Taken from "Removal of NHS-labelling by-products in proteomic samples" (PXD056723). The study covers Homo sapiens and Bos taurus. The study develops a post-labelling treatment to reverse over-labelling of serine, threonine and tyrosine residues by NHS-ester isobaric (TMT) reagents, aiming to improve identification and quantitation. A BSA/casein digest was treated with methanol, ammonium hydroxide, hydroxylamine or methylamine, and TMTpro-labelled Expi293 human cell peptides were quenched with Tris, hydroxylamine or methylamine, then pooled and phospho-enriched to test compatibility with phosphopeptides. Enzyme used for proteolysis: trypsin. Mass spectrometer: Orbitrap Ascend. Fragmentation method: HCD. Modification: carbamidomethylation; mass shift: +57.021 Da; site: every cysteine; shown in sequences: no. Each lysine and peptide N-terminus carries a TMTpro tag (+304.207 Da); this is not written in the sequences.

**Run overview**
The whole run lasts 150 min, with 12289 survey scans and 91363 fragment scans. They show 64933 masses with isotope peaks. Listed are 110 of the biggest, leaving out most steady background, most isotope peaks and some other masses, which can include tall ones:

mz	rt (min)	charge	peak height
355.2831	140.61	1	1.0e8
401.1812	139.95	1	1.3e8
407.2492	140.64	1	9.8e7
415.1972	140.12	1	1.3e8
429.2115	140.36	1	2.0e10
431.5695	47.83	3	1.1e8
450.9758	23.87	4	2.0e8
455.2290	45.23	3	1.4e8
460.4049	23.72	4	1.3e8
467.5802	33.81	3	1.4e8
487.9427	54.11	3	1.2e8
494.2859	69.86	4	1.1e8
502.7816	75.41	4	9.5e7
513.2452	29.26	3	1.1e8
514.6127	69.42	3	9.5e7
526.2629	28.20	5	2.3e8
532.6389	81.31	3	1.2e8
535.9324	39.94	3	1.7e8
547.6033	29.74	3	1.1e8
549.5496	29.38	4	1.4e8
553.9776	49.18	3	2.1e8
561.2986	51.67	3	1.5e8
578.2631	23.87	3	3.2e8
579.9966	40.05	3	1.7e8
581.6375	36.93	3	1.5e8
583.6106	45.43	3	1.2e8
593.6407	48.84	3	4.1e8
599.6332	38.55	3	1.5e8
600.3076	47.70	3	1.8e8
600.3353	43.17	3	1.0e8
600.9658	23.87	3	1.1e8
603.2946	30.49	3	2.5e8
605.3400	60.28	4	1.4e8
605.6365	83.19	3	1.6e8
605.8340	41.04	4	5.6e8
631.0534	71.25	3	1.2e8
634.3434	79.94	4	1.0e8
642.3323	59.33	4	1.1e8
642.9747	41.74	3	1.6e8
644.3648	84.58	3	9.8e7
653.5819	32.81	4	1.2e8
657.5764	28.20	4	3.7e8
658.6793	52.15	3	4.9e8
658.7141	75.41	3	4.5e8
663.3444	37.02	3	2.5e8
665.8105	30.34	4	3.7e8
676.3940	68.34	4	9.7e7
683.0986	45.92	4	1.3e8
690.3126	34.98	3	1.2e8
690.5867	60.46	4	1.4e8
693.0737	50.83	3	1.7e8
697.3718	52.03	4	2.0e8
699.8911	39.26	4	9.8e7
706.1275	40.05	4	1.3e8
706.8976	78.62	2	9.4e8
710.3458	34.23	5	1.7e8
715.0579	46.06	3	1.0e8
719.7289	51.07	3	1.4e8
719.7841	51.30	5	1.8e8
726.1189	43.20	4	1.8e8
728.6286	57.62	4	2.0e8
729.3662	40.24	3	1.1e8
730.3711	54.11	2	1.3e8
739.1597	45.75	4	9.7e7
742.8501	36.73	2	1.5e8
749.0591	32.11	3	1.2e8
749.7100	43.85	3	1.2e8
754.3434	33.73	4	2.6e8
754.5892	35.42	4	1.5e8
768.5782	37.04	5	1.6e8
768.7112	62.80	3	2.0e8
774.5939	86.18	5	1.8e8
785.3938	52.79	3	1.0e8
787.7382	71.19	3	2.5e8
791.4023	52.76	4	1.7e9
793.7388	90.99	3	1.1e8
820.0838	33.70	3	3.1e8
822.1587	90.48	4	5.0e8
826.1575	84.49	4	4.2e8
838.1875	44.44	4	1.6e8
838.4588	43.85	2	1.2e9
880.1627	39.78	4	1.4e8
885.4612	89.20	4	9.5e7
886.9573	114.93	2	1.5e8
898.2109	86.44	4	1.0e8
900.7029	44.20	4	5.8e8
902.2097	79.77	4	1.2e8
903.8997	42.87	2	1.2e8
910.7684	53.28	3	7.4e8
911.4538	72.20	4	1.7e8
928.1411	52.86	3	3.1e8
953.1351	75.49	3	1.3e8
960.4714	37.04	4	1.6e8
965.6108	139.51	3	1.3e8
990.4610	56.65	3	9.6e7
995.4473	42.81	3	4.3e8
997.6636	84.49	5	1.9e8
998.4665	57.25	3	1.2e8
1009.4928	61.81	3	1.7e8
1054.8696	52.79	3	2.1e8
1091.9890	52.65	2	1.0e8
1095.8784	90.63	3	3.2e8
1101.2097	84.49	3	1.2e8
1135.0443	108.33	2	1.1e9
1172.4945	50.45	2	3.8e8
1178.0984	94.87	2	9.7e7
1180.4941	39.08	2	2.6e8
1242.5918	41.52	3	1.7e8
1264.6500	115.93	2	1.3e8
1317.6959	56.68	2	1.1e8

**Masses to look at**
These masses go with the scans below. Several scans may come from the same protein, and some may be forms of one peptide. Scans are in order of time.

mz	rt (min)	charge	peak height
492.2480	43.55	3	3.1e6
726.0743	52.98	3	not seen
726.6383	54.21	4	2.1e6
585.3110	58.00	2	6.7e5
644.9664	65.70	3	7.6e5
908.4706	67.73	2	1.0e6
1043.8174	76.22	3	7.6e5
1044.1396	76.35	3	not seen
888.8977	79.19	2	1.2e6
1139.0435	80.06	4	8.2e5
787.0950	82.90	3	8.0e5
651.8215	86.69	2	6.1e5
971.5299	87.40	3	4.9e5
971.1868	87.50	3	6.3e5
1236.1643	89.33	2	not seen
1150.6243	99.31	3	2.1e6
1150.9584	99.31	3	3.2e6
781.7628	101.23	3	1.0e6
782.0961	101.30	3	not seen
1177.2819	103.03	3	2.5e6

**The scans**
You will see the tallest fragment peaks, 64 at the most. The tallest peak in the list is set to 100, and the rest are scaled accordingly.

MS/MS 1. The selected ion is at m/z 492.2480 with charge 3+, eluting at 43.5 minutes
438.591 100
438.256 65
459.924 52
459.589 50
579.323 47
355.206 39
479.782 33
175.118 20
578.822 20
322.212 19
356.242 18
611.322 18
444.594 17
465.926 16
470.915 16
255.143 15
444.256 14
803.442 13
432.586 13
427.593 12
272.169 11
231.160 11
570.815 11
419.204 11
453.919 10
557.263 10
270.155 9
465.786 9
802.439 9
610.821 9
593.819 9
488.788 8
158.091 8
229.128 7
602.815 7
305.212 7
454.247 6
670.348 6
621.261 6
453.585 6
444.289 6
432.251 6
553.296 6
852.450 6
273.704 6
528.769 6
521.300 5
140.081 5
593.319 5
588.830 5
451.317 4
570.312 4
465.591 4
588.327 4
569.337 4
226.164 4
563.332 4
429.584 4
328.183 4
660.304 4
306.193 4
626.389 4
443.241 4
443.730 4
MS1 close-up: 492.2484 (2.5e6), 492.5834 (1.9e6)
Sequence: RIS(+79.97)LSDM(+15.99)PR (confidence 0.98)
Marked peaks: 459.924 (precursor-H3PO4+++ 13C), 459.589 (precursor-H3PO4+++), 355.206 (y3-CH4SO), 479.782 (b6-H3PO4++), 175.118 (y1), 322.212 (b3-H3PO4++), 470.915 (precursor-CH4SO+++), 255.143 (y2-NH3), 272.169 (y2), 231.160 (b1++), 419.204 (y3), 557.263 (y5-CH4SO), 158.091 (y1-NH3), 305.212 (cleaved tag), 670.348 (y6-CH4SO), 621.261 (y5), 553.296 (b7-H3PO4++), 528.769 (b6++)

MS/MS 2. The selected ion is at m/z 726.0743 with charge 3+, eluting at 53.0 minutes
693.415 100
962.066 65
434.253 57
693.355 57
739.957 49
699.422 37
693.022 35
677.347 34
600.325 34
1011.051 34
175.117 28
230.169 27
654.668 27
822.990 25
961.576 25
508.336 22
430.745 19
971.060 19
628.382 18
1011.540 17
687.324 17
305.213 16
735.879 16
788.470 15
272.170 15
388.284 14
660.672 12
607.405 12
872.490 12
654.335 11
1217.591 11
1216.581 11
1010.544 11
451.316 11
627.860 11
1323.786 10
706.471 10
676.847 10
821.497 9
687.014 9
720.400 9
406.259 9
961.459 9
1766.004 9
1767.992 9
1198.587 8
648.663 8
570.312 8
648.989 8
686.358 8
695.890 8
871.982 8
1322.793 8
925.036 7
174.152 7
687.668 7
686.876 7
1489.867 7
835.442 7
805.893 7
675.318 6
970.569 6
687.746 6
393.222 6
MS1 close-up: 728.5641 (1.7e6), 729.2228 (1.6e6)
Sequence: EPS(+79.97)PKQDVVGK (confidence 0.99)
Marked peaks: 693.415 (precursor-H3PO4+++), 434.253 (b1), 739.957 (y8++), 600.325 (b3-H3PO4), 822.990 (y10-H3PO4++), 508.336 (y2), 305.213 (cleaved tag), 735.879 (b7++), 607.405 (y3), 872.490 (y10++ 13C), 451.316 (y1), 706.471 (y4), 821.497 (y5), 720.400 (precursor-NH3+++), 406.259 (a1), 871.982 (y10++)

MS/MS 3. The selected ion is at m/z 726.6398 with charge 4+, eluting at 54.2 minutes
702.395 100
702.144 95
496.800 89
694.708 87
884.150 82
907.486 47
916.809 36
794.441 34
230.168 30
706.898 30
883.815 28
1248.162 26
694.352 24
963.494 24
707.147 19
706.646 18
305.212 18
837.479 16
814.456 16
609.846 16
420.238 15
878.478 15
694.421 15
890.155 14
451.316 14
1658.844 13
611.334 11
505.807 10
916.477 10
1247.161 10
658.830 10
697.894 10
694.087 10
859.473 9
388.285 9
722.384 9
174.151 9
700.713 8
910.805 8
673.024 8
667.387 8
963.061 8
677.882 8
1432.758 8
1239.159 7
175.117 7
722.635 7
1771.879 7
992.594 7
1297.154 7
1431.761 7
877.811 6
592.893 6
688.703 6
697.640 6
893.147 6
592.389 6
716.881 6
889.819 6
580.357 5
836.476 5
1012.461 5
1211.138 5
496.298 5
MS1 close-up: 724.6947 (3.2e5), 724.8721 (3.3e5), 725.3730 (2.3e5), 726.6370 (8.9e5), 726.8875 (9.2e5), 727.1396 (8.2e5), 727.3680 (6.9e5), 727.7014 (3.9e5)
Sequence: DKAS(+79.97)PEPEKDFSEK (confidence 0.99)
Marked peaks: 702.395 (precursor-H3PO4++++ 13C), 702.144 (precursor-H3PO4++++), 496.800 (b4-H3PO4++), 907.486 (y10++), 794.441 (y8++), 305.212 (cleaved tag), 814.456 (y4), 609.846 (b6-H3PO4++), 420.238 (b1), 451.316 (y1), 658.830 (b6++), 722.384 (precursor-NH3++++), 667.387 (y3), 722.635 (precursor-NH3++++ 13C), 992.594 (b4-H3PO4), 580.357 (y2)

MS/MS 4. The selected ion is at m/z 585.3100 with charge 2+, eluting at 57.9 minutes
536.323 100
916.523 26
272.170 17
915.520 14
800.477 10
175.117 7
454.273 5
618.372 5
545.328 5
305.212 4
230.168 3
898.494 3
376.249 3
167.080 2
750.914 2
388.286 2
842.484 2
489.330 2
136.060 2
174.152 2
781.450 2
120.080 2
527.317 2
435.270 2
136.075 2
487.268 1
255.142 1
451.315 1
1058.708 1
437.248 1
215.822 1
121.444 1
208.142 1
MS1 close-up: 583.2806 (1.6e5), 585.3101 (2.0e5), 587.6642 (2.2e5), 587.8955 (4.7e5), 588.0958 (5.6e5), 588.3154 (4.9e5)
Sequence: ALEIS(+79.97)PR (confidence 0.98)
Marked peaks: 536.323 (precursor-H3PO4++), 272.170 (y2), 800.477 (b5-H3PO4), 175.117 (y1), 454.273 (y4-H3PO4), 618.372 (b3), 305.212 (cleaved tag), 376.249 (b1), 489.330 (b2), 255.142 (y2-NH3)

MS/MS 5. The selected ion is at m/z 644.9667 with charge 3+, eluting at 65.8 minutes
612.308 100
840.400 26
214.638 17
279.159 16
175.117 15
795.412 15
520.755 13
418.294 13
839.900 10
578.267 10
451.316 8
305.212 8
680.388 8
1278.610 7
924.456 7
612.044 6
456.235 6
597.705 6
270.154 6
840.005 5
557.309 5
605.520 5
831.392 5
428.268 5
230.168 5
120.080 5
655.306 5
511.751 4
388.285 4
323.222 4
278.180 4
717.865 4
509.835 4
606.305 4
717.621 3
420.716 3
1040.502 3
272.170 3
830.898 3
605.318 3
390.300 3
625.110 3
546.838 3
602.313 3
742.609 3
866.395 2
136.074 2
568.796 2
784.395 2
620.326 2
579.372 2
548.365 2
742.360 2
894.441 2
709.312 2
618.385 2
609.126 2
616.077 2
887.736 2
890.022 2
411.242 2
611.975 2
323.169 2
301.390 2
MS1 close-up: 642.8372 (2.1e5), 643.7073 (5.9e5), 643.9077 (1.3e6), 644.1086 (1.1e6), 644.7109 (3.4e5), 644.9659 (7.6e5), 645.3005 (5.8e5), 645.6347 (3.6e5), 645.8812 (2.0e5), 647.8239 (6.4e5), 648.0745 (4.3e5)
Sequence: LFDDEAS(+79.97)VDEPRR (confidence 0.99)
Marked peaks: 612.308 (precursor-H3PO4+++), 214.638 (y3++), 279.159 (y4++), 175.117 (y1), 795.412 (b4), 520.755 (y9-H3PO4++), 418.294 (b1), 578.267 (y10-H3PO4++), 305.212 (cleaved tag), 680.388 (b3), 1278.610 (b9-H3PO4), 924.456 (b5), 456.235 (y8-H3PO4++), 270.154 (y4-H2O++), 557.309 (y4), 428.268 (y3), 120.080 (imm(F)), 655.306 (y5-NH3), 420.716 (y7-H3PO4++), 1040.502 (y9-H3PO4), 830.898 (b12-H3PO4++), 390.300 (a1), 709.312 (y12-H3PO4++), 411.242 (y3-NH3)

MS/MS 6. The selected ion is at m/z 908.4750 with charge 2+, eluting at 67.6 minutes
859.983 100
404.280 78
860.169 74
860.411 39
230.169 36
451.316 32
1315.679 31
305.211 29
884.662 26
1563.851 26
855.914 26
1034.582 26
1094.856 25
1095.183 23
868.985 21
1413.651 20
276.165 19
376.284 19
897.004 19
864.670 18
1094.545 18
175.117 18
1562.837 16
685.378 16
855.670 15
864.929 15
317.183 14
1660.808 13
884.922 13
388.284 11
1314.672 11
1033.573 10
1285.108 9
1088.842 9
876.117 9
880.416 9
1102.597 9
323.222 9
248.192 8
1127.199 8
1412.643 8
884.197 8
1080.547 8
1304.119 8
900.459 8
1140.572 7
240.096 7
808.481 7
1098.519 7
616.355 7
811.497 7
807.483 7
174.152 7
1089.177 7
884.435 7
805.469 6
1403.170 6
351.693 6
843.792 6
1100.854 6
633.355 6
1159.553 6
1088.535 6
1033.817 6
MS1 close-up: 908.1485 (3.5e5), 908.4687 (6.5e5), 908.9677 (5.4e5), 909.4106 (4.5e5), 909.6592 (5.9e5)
Sequence: VPDS(+79.97)PENELK (confidence 0.90)
Marked peaks: 404.280 (b1), 451.316 (y1), 305.211 (cleaved tag), 376.284 (a1), 685.378 (b4-H3PO4), 1314.672 (y9-H3PO4), 1033.573 (y6), 880.416 (b5), 1102.597 (y7-H3PO4), 1412.643 (y9), 808.481 (y4 13C), 616.355 (b3), 807.483 (y4)

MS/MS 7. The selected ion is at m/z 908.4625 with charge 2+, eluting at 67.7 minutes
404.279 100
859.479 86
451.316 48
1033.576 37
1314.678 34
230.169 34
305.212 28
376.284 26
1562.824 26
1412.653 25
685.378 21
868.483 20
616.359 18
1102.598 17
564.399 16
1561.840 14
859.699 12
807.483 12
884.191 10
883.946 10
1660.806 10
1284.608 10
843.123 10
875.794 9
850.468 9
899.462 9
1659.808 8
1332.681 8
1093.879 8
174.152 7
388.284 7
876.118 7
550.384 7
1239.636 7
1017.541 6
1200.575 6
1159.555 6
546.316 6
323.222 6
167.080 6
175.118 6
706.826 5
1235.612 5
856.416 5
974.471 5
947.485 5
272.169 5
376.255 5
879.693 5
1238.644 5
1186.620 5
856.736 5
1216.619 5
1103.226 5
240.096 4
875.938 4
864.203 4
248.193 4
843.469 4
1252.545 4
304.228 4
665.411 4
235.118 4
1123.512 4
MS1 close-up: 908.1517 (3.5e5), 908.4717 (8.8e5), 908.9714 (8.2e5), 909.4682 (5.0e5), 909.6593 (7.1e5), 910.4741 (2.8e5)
The same precursor as scan 6 and at about the same time. Recurring here: that scan's b1, b3, y1, y4, y6 and y9.
Sequence: VPDS(+79.97)PENELK (confidence 0.99)
Marked peaks: 404.279 (b1), 859.479 (precursor-H3PO4++), 451.316 (y1), 1033.576 (y6), 1314.678 (y9-H3PO4), 305.212 (cleaved tag), 376.284 (a1), 1412.653 (y9), 685.378 (b4-H3PO4), 616.359 (b3), 1102.598 (y7-H3PO4), 564.399 (y2), 807.483 (y4), 899.462 (precursor-H2O++), 1200.575 (y7), 706.826 (y9++)

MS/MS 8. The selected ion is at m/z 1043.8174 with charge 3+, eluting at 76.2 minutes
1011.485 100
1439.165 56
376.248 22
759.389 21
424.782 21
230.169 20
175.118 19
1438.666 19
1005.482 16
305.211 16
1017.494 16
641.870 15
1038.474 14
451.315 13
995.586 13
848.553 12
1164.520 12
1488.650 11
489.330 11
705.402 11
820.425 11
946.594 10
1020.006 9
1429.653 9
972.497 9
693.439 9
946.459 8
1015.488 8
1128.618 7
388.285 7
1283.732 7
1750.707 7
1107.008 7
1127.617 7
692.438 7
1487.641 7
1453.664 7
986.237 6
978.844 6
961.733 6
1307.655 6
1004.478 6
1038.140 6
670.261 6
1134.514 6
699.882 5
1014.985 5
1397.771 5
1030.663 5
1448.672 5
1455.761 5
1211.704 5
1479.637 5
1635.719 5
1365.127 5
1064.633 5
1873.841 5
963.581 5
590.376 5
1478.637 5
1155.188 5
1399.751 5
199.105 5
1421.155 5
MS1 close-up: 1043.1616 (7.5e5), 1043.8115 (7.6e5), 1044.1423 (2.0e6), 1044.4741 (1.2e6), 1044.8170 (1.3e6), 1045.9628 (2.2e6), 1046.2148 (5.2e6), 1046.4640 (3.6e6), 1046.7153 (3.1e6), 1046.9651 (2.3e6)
Sequence: ALTDDS(+79.97)DENEEEDAFTDQKIR (confidence 0.99)
Marked peaks: 376.248 (b1), 424.782 (y4++), 175.118 (y1), 1005.482 (y14-H2O++), 305.211 (cleaved tag), 641.870 (y8++), 1038.474 (precursor-NH3+++ 13C), 848.553 (y4), 489.330 (b2), 705.402 (b4), 820.425 (b5), 1004.478 (b7-H3PO4), 1038.140 (precursor-NH3+++), 1397.771 (y9), 1211.704 (y7), 1064.633 (y6), 963.581 (y5), 590.376 (b3)

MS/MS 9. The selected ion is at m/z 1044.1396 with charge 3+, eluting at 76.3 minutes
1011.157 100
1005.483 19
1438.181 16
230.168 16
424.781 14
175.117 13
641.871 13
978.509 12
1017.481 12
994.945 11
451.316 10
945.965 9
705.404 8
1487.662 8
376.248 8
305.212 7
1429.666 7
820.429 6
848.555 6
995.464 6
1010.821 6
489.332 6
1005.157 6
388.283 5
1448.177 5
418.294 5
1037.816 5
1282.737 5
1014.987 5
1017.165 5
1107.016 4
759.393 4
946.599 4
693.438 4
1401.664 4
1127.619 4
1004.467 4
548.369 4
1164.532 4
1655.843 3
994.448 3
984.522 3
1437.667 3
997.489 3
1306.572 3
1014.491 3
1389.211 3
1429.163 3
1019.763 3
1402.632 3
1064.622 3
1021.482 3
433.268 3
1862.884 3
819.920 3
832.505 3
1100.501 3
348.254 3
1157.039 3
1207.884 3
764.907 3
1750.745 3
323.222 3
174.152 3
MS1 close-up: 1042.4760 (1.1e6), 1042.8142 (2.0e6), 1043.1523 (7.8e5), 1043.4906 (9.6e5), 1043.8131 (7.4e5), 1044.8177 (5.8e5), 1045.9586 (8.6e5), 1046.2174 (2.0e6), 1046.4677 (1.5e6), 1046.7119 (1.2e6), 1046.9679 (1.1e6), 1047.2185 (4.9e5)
Sequence: ALTDDS(+79.97)DENEEEDAFTDQKIR with an M+1 precursor (confidence 0.65); ALTDDS(+79.97)DEN(+0.98)EEEDAFTDQKIR (confidence 0.35)
Deamidation and a 13C precursor both add about 1 Da.
Marked peaks (top candidate): 1011.157 (precursor-H3PO4+++), 1005.483 (y14-H2O++), 424.781 (y4++), 175.117 (y1), 641.871 (y8++), 705.404 (b4), 376.248 (b1), 305.212 (cleaved tag), 1429.666 (b20-H3PO4++ 13C), 820.429 (b5), 848.555 (y4), 489.332 (b2), 1037.816 (precursor-H2O+++), 1282.737 (y8), 1014.987 (y14++ 13C), 1004.467 (b7-H3PO4), 1655.843 (y11), 1014.491 (y14++), 1429.163 (b20-H3PO4++), 1064.622 (y6), 819.920 (y11-NH3++), 348.254 (a1)

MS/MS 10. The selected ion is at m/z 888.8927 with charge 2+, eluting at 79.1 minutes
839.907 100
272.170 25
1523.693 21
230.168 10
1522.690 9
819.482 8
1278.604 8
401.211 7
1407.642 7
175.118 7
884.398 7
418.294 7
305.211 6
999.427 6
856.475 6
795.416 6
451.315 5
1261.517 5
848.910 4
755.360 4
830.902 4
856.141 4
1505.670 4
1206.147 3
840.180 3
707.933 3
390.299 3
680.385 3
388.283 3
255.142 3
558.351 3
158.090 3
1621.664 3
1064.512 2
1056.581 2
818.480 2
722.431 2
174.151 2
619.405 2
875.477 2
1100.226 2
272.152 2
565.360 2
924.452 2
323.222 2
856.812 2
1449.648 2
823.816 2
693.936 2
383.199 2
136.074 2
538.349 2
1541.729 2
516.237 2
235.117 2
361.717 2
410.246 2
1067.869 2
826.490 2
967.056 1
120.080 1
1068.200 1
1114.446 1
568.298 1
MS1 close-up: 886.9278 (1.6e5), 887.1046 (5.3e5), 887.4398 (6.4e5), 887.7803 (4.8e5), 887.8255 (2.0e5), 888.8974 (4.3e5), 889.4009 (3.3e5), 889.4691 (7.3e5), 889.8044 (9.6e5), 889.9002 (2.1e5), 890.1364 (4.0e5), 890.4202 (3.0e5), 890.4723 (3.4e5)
Compared with scan 5, the neutral mass is about 156.11 Da lighter. The peaks in common include that scan's b1, b3, b4, b5 and y1. Moved by the same mass: scan 5's y4 to 401.211 (y3 here).
Sequence: LFDDEAS(+79.97)VDEPR (confidence 0.99)
Marked peaks: 839.907 (precursor-H3PO4++), 272.170 (y2), 1278.604 (b9-H3PO4), 401.211 (y3), 1407.642 (b10-H3PO4), 175.118 (y1), 884.398 (y8-H3PO4), 418.294 (b1), 305.211 (cleaved tag), 999.427 (y9-H3PO4), 795.416 (b4), 1261.517 (y11-H3PO4), 755.360 (y7-H3PO4), 390.299 (a1), 680.385 (b3), 255.142 (y2-NH3), 158.090 (y1-NH3), 1064.512 (b7-H3PO4), 565.360 (b2), 924.452 (b5), 383.199 (y3-H2O), 516.237 (y4), 120.080 (imm(F)), 1114.446 (y10-H3PO4)

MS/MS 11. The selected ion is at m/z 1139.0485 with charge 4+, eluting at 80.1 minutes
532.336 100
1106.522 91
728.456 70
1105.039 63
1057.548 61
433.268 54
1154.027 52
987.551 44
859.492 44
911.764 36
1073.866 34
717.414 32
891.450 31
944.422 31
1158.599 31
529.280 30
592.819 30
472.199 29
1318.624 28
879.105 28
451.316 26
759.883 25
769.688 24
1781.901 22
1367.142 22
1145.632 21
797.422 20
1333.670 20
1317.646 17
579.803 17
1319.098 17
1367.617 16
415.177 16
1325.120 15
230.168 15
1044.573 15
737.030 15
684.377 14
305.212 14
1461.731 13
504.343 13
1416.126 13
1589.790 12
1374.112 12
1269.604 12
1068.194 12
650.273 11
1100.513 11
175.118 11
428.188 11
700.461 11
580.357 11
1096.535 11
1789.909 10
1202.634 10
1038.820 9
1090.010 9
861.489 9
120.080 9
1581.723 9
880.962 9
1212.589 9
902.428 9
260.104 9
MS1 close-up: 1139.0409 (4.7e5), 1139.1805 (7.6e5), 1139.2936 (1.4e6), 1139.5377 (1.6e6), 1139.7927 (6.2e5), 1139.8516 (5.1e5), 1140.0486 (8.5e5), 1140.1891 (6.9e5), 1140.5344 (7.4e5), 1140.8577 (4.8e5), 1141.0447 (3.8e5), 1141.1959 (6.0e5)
Sequence: QVPVMQGTGMQGASIQGGSQPGGFS(+79.97)PGQNQVTPQDHEK (confidence 0.98)
Marked peaks: 532.336 (b2), 728.456 (b4), 1105.039 (y18-H3PO4++), 1057.548 (y6), 433.268 (b1), 1154.027 (y18++), 987.551 (b6), 859.492 (b5), 717.414 (y3), 891.450 (y13++), 1158.599 (y7), 529.280 (y6++), 451.316 (y1), 769.688 (y18+++), 1781.901 (y13), 1333.670 (b10), 579.803 (y7++), 1044.573 (b7), 305.212 (cleaved tag), 1461.731 (b11), 504.343 (a2), 1589.790 (b13), 1374.112 (y23-NH3++), 1269.604 (y22-H3PO4++), 700.461 (a4), 580.357 (y2), 1789.909 (b15), 1202.634 (b9), 120.080 (imm(F)), 1212.589 (y20-H3PO4++), 260.104 (int. MQ)

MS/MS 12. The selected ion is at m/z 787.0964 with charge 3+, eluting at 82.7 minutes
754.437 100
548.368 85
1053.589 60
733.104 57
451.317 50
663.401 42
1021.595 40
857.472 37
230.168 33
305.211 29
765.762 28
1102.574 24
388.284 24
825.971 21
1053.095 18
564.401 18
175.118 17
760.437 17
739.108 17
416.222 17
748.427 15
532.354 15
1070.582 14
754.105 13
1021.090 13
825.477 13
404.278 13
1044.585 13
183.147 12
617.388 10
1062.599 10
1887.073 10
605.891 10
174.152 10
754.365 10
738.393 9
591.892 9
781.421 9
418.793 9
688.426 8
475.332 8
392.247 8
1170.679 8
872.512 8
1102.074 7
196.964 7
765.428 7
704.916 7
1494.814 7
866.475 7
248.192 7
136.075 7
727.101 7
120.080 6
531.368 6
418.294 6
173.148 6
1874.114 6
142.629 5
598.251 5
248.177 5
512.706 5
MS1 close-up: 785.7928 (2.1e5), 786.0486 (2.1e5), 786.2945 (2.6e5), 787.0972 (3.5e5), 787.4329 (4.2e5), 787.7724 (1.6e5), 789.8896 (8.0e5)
Sequence: VKLNFDM(+15.99)TAS(+79.97)PK (confidence 0.99)
Marked peaks: 754.437 (precursor-H3PO4+++), 548.368 (y2), 451.317 (y1), 663.401 (b6++), 857.472 (b10-H3PO4++), 305.211 (cleaved tag), 765.762 (precursor-CH4SO+++), 532.354 (b4++), 404.278 (b1), 617.388 (y3-H3PO4), 605.891 (b5++), 781.421 (precursor-NH3+++), 418.793 (b2++), 688.426 (y4-H3PO4), 475.332 (b3++), 120.080 (imm(F))

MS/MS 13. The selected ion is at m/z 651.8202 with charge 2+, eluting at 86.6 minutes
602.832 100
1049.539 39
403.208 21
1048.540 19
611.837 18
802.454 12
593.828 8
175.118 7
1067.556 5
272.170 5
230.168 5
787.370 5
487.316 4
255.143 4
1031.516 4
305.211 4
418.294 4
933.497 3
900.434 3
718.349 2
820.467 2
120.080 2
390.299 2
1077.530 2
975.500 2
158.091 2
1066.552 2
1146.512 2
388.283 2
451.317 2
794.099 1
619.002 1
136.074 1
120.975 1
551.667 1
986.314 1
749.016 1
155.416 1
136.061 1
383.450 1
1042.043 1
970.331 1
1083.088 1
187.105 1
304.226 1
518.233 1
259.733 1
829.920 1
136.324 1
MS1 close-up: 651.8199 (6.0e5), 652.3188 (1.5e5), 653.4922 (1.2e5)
Sequence: IS(+79.97)LSDMPR (confidence 0.98)
Marked peaks: 602.832 (precursor-H3PO4++), 403.208 (y3), 802.454 (b5-H3PO4), 175.118 (y1), 272.170 (y2), 787.370 (y7-H3PO4), 487.316 (b2-H3PO4), 255.143 (y2-NH3), 305.211 (cleaved tag), 418.294 (b1), 933.497 (b6-H3PO4), 900.434 (b5), 718.349 (y6), 390.299 (a1), 158.091 (y1-NH3), 518.233 (y4)

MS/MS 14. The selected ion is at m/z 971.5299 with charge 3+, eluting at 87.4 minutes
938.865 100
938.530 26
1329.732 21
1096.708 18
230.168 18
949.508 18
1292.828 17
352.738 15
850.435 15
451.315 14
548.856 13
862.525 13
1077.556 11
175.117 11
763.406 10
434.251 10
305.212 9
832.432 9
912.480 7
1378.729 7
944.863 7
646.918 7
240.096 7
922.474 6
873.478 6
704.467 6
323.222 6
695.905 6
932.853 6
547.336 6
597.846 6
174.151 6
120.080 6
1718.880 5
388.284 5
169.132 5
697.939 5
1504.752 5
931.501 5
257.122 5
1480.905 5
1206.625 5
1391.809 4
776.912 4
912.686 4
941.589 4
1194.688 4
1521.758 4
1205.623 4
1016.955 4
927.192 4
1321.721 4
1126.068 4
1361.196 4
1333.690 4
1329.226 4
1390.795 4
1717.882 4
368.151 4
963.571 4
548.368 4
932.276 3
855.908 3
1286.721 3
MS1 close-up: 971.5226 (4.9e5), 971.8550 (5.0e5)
Sequence: ELSESVQQQSTPVPLIS(+79.97)PKR with an M+1 precursor (confidence 0.99)
Marked peaks: 938.865 (precursor-H3PO4+++ 13C), 938.530 (precursor-H3PO4+++), 1096.708 (y7-H3PO4), 949.508 (b6), 1292.828 (y9-H3PO4), 352.738 (y3++), 850.435 (b5), 548.856 (y7-H3PO4++), 1077.556 (b7), 175.117 (y1), 763.406 (b4), 434.251 (b1), 305.212 (cleaved tag), 832.432 (b5-H2O), 646.918 (y9-H3PO4++), 704.467 (y3), 695.905 (y9++), 547.336 (b2), 597.846 (y7++), 1718.880 (b13 13C), 1504.752 (b11-NH3), 931.501 (b6-H2O), 257.122 (int. QQ), 1480.905 (y11-H3PO4), 1206.625 (b8 13C), 1391.809 (y9 13C), 1194.688 (y7), 1521.758 (b11), 1205.623 (b8), 1333.690 (b9), 1390.795 (y9), 1717.882 (b13)

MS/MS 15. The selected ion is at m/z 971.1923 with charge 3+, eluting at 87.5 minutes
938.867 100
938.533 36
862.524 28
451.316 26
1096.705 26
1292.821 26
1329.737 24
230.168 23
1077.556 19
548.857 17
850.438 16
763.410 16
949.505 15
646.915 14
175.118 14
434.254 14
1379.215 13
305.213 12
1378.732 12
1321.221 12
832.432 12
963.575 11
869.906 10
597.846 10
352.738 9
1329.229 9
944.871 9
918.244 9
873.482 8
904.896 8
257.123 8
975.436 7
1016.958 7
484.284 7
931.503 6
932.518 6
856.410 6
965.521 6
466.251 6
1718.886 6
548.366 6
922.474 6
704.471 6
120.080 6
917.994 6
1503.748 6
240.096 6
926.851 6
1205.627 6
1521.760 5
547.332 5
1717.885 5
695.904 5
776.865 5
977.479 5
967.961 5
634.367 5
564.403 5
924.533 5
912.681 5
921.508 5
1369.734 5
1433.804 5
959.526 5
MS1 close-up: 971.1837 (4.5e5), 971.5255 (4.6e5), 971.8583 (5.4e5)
Sequence: ELSESVQQQSTPVPLIS(+79.97)PKR (confidence 0.99)
Marked peaks: 938.867 (precursor-H3PO4+++ 13C), 938.533 (precursor-H3PO4+++), 1096.705 (y7-H3PO4), 1292.821 (y9-H3PO4), 1077.556 (b7), 548.857 (y7-H3PO4++), 850.438 (b5), 763.410 (b4), 949.505 (b6), 646.915 (y9-H3PO4++), 175.118 (y1), 434.254 (b1), 305.213 (cleaved tag), 832.432 (b5-H2O), 597.846 (y7++), 352.738 (y3++), 257.123 (int. QQ), 931.503 (b6-H2O), 965.521 (precursor-NH3+++), 1718.886 (b13 13C), 704.471 (y3), 917.994 (y13++), 1503.748 (b11-H2O), 1205.627 (b8), 1521.760 (b11), 547.332 (b2), 1717.885 (b13), 695.904 (y9++), 634.367 (b3), 921.508 (a6)

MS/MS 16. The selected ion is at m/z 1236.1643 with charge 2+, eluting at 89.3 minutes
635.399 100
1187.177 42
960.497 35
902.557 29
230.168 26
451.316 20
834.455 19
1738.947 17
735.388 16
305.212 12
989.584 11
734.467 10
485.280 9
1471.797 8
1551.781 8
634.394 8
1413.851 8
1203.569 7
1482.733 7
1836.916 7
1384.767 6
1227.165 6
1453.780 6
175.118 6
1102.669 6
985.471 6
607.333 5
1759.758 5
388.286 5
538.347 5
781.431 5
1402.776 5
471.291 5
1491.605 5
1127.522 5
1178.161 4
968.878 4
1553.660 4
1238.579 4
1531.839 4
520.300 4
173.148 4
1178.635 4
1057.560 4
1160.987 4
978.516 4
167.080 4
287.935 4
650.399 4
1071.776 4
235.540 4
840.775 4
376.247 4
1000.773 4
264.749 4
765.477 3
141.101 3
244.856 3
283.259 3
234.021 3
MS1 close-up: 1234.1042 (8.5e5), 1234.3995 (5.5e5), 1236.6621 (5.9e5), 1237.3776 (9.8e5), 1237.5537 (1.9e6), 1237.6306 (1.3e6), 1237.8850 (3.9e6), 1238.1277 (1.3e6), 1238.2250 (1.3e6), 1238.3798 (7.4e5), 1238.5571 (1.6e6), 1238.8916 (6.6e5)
Sequence: GGTSQVGS(+79.97)PTLLSPAVPSK (confidence 0.98)
Marked peaks: 635.399 (y3), 1187.177 (precursor-H3PO4++), 960.497 (b8-H3PO4), 902.557 (y6), 451.316 (y1), 834.455 (b6), 1738.947 (b16-H3PO4), 735.388 (b5), 305.212 (cleaved tag), 989.584 (y7), 734.467 (y4), 1471.797 (b13-H3PO4), 1413.851 (y11), 1482.733 (b12), 1836.916 (b16), 1384.767 (b12-H3PO4), 1227.165 (precursor-H2O++), 1102.669 (y8), 607.333 (b4), 538.347 (y2), 520.300 (b3)

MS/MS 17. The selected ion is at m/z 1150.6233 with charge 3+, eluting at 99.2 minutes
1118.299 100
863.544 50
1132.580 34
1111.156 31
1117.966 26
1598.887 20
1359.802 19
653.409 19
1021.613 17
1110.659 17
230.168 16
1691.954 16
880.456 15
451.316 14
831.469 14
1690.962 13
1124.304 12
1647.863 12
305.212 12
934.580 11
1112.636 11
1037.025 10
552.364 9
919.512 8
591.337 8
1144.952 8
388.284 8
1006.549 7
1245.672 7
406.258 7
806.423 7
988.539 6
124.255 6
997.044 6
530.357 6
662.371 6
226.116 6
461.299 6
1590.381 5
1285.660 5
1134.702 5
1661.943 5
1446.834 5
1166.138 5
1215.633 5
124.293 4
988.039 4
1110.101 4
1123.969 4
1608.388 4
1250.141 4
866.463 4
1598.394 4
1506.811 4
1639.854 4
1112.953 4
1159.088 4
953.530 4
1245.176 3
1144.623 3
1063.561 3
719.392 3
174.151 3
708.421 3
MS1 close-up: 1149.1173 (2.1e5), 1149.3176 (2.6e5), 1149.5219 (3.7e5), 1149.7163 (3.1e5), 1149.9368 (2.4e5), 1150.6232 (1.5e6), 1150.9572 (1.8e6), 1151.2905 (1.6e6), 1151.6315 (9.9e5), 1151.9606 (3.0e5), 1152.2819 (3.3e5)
Sequence: TGQAGSLSGS(+79.97)PKPFSPQLSAPITTK (confidence 0.99)
Marked peaks: 863.544 (y5), 1132.580 (b10-H3PO4), 1111.156 (y15++ 13C), 1117.966 (precursor-H3PO4+++), 1359.802 (y10), 653.409 (y3), 1021.613 (y7), 1110.659 (y15++), 1691.954 (y13 13C), 880.456 (b12++), 451.316 (y1), 831.469 (b12-H3PO4++), 1690.962 (y13), 305.212 (cleaved tag), 934.580 (y6), 1037.025 (b15-H2O++), 552.364 (y2), 919.512 (b7), 591.337 (b3), 1144.952 (precursor-NH3+++), 1006.549 (b8), 1245.672 (b20-H3PO4++ 13C), 406.258 (b1), 806.423 (b6), 988.539 (b8-H2O), 997.044 (b15-H3PO4++), 530.357 (int. PK), 662.371 (b4), 226.116 (int. PQ), 1285.660 (b20-NH3++), 1134.702 (y8), 1661.943 (b12-H3PO4), 1446.834 (y11), 1166.138 (b18-H3PO4++), 1250.141 (b19-NH3++), 953.530 (b14-H3PO4++), 1245.176 (b20-H3PO4++), 1144.623 (precursor-H2O+++), 1063.561 (b9), 719.392 (b5)

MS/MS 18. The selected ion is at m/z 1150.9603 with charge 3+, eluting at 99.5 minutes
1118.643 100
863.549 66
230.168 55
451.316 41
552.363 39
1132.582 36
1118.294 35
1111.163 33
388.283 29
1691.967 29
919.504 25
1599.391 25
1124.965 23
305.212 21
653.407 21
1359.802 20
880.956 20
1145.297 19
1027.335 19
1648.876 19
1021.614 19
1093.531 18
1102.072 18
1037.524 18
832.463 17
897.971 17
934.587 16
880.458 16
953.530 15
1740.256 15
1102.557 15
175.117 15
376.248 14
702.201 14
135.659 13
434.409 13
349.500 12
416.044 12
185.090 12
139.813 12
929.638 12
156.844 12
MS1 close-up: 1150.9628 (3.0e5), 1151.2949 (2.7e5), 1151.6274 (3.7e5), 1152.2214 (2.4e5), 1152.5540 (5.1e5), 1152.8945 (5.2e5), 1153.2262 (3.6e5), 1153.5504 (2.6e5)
Sequence: TGQAGSLSGS(+79.97)PKPFSPQLSAPITTK with an M+1 precursor (confidence 0.70); TGQAGSLS(+79.97)GSPKPFSPQLSAPITTK with an M+1 precursor (confidence 0.10)
The site of the modification is ambiguous.
Marked peaks (top candidate): 863.549 (y5), 451.316 (y1), 552.363 (y2), 1132.582 (b10-H3PO4), 919.504 (b7), 305.212 (cleaved tag), 653.407 (y3), 1359.802 (y10), 880.956 (b12++ 13C), 1021.614 (y7), 1037.524 (b15-NH3++), 934.587 (y6), 880.458 (b12++), 953.530 (b14-H3PO4++)

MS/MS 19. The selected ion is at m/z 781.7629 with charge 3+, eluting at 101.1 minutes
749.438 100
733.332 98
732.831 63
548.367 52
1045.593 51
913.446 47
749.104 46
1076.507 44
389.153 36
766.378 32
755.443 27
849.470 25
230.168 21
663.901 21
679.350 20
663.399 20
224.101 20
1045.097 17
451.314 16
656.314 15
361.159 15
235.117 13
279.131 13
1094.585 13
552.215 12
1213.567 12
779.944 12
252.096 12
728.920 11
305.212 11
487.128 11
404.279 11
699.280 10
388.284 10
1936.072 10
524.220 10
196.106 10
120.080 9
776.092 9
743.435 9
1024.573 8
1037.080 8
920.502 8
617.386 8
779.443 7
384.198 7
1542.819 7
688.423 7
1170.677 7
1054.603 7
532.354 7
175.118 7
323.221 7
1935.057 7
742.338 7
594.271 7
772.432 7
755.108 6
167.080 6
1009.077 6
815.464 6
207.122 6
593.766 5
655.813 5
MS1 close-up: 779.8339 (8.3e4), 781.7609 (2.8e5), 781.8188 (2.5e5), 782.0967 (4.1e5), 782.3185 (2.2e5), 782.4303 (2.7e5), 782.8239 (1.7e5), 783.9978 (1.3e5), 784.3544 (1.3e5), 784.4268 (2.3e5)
Against scan 12, the neutral mass is about 16.00 Da lighter. Recurring here: scan 12's b1, b4++, b6++, y1 and y2.
Sequence: VKLNFDMTAS(+79.97)PK (confidence 0.99)
Marked peaks: 749.438 (precursor-H3PO4+++ 13C), 548.367 (y2), 749.104 (precursor-H3PO4+++), 849.470 (b10-H3PO4++), 663.901 (b6++ 13C), 663.399 (b6++), 451.314 (y1), 779.944 (b8++ 13C), 728.920 (b7++), 305.212 (cleaved tag), 404.279 (b1), 120.080 (imm(F)), 776.092 (precursor-NH3+++), 920.502 (y6-H3PO4), 617.386 (y3-H3PO4), 779.443 (b8++), 688.423 (y4-H3PO4), 532.354 (b4++)

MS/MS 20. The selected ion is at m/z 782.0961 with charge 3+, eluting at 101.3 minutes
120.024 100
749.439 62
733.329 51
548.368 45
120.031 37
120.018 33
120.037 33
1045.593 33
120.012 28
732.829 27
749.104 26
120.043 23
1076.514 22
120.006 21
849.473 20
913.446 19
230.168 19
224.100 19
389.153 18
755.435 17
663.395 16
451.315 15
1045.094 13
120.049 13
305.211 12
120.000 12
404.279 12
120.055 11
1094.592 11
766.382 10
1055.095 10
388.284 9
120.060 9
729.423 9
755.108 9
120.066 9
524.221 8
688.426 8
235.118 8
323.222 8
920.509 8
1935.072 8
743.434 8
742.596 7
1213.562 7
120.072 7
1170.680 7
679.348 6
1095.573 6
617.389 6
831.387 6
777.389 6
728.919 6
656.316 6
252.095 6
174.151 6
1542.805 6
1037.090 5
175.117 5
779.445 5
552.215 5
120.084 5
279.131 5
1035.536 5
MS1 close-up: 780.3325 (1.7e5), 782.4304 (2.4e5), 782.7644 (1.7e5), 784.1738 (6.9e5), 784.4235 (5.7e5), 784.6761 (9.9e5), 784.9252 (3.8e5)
Sequence: VKLNFDMTAS(+79.97)PK with an M+1 precursor (confidence 0.98)
Marked peaks: 749.439 (precursor-H3PO4+++ 13C), 548.368 (y2), 749.104 (precursor-H3PO4+++), 849.473 (b10-H3PO4++), 663.395 (b6++), 451.315 (y1), 305.211 (cleaved tag), 404.279 (b1), 729.423 (b7++ 13C), 688.426 (y4-H3PO4), 920.509 (y6-H3PO4), 617.389 (y3-H3PO4), 728.919 (b7++), 779.445 (b8++), 1035.536 (y7-H3PO4)

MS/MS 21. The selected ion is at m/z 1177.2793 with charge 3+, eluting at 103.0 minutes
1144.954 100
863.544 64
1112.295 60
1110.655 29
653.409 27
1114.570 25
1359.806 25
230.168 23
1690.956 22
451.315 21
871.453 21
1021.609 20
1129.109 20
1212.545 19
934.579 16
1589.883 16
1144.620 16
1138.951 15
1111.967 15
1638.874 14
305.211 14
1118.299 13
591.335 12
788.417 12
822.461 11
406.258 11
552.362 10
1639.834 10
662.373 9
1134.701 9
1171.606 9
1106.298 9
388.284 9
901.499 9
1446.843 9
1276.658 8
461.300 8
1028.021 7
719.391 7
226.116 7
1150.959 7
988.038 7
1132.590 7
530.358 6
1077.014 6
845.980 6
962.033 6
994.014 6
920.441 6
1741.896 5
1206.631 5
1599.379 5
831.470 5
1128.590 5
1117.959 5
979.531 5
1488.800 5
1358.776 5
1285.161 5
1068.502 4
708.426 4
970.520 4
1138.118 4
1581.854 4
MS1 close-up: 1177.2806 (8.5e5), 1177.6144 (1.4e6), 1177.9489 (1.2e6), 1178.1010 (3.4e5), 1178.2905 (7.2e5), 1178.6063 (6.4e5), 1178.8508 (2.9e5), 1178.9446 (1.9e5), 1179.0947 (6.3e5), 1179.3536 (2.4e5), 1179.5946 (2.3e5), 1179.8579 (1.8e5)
Against scan 17, the neutral mass is about 79.97 Da heavier. Shared peaks include that scan's y5, y6, y7, y8, y10, y11, y13 and y15++. Shifted by that mass, divided by the ion's charge: scan 17's b12++ to 920.441.
Sequence: TGQAGS(+79.97)LSGS(+79.97)PKPFSPQLSAPITTK (confidence 0.65); TGQAGS(+79.97)LS(+79.97)GSPKPFSPQLSAPITTK (confidence 0.25); TGQAGSLS(+79.97)GS(+79.97)PKPFSPQLSAPITTK (confidence 0.10)
The site of the modification is ambiguous.
Marked peaks (top candidate): 863.544 (y5), 1110.655 (y15++), 653.409 (y3), 1359.806 (y10), 1690.956 (y13), 451.315 (y1), 871.453 (b12-H3PO4++), 1021.609 (y7), 1212.545 (b10-H3PO4), 934.579 (y6), 1144.620 (precursor-H3PO4+++), 305.211 (cleaved tag), 591.335 (b3), 788.417 (b6-H3PO4), 406.258 (b1), 552.362 (y2), 662.373 (b4), 1134.701 (y8), 1171.606 (precursor-NH3+++), 901.499 (b7-H3PO4), 1446.843 (y11), 719.391 (b5), 226.116 (int. PQ), 530.358 (int. PK), 1077.014 (b15-H2O++), 845.980 (y13++), 920.441 (b12++), 1741.896 (b12-H3PO4), 1285.161 (b20-H3PO4++), 1068.502 (b8-H2O)

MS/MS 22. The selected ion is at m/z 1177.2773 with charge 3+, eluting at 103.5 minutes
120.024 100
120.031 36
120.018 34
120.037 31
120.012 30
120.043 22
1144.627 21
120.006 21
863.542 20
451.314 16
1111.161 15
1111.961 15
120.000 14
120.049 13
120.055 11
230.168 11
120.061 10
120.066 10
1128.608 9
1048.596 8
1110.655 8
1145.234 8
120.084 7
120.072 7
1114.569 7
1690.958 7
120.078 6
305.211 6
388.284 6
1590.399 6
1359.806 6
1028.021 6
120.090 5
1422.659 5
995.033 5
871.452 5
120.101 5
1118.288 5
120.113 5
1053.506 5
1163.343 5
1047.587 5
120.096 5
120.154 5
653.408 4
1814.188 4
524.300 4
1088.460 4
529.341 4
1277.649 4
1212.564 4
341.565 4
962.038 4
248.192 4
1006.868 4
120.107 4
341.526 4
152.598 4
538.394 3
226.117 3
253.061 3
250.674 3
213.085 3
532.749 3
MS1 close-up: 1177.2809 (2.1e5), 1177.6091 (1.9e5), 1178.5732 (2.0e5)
Sequence: TGQAGS(+79.97)LSGS(+79.97)PKPFSPQLSAPITTK (confidence 0.40); TGQAGSLS(+79.97)GS(+79.97)PKPFSPQLSAPITTK (confidence 0.20); T(+79.97)GQAGSLSGS(+79.97)PKPFSPQLSAPITTK (confidence 0.15); TGQAGS(+79.97)LS(+79.97)GSPKPFSPQLSAPITTK (confidence 0.05)
The site of the modification is ambiguous.
Marked peaks (top candidate): 1144.627 (precursor-H3PO4+++), 863.542 (y5), 451.314 (y1), 1111.161 (y15++ 13C), 1110.655 (y15++), 1690.958 (y13), 120.078 (imm(F)), 305.211 (cleaved tag), 1359.806 (y10), 871.452 (b12-H3PO4++), 653.408 (y3)

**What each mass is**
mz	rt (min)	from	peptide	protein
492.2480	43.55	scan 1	RIS(+79.97)LSDM(+15.99)PR	ZMYND8
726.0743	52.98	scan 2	EPS(+79.97)PKQDVVGK	ZMYND8
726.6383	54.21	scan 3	DKAS(+79.97)PEPEKDFSEK	ZMYND8
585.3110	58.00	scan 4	ALEIS(+79.97)PR	SLX4
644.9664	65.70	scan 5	LFDDEAS(+79.97)VDEPRR	PATJ
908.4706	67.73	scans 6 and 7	VPDS(+79.97)PENELK	PATJ
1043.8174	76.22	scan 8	ALTDDS(+79.97)DENEEEDAFTDQKIR	PATJ
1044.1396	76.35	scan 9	ALTDDS(+79.97)DENEEEDAFTDQKIR with an M+1 precursor (uncertain)	PATJ
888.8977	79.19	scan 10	LFDDEAS(+79.97)VDEPR	PATJ
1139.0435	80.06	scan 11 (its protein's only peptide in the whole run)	QVPVMQGTGMQGASIQGGSQPGGFS(+79.97)PGQNQVTPQDHEK	CSTF2 (rests on one peptide)
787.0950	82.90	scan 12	VKLNFDM(+15.99)TAS(+79.97)PK	ZMYND8
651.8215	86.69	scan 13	IS(+79.97)LSDMPR	ZMYND8
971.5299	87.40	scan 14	ELSESVQQQSTPVPLIS(+79.97)PKR with an M+1 precursor	ZMYND8
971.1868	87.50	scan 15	ELSESVQQQSTPVPLIS(+79.97)PKR	ZMYND8
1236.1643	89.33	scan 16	GGTSQVGS(+79.97)PTLLSPAVPSK	SLX4
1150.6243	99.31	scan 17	TGQAGSLSGS(+79.97)PKPFSPQLSAPITTK	ZMYND8
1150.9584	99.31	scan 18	TGQAGSLSGS(+79.97)PKPFSPQLSAPITTK with an M+1 precursor (uncertain)	ZMYND8, if the peptide is right
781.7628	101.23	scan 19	VKLNFDMTAS(+79.97)PK	ZMYND8
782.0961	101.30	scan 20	VKLNFDMTAS(+79.97)PK with an M+1 precursor	ZMYND8
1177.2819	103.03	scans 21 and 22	TGQAGS(+79.97)LSGS(+79.97)PKPFSPQLSAPITTK (site uncertain)	ZMYND8

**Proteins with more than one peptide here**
- Scans 1, 2, 3, 12, 13, 14, 15, 17, 19, 20, 21 and 22: 7 peptides of MYND-type zinc finger-containing chromatin reader ZMYND8 (ZMYND8, Q9ULU4). These scans cover residues 397-408, 423-431, 481-505, 531-550, 665-678 and 735-745 of its 1186 residues. Scan 18 may belong here too.
- Scans 4 and 16: 2 peptides of Structure-specific endonuclease subunit SLX4 (SLX4, Q8IY92). These scans cover residues 1063-1081 and 1181-1187 of its 1834 residues.
- Scans 5, 6, 7, 8, 9 and 10: 4 peptides of InaD-like protein (PATJ, Q8NI35). These scans cover residues 519-528, 639-651 and 1207-1227 of its 1801 residues.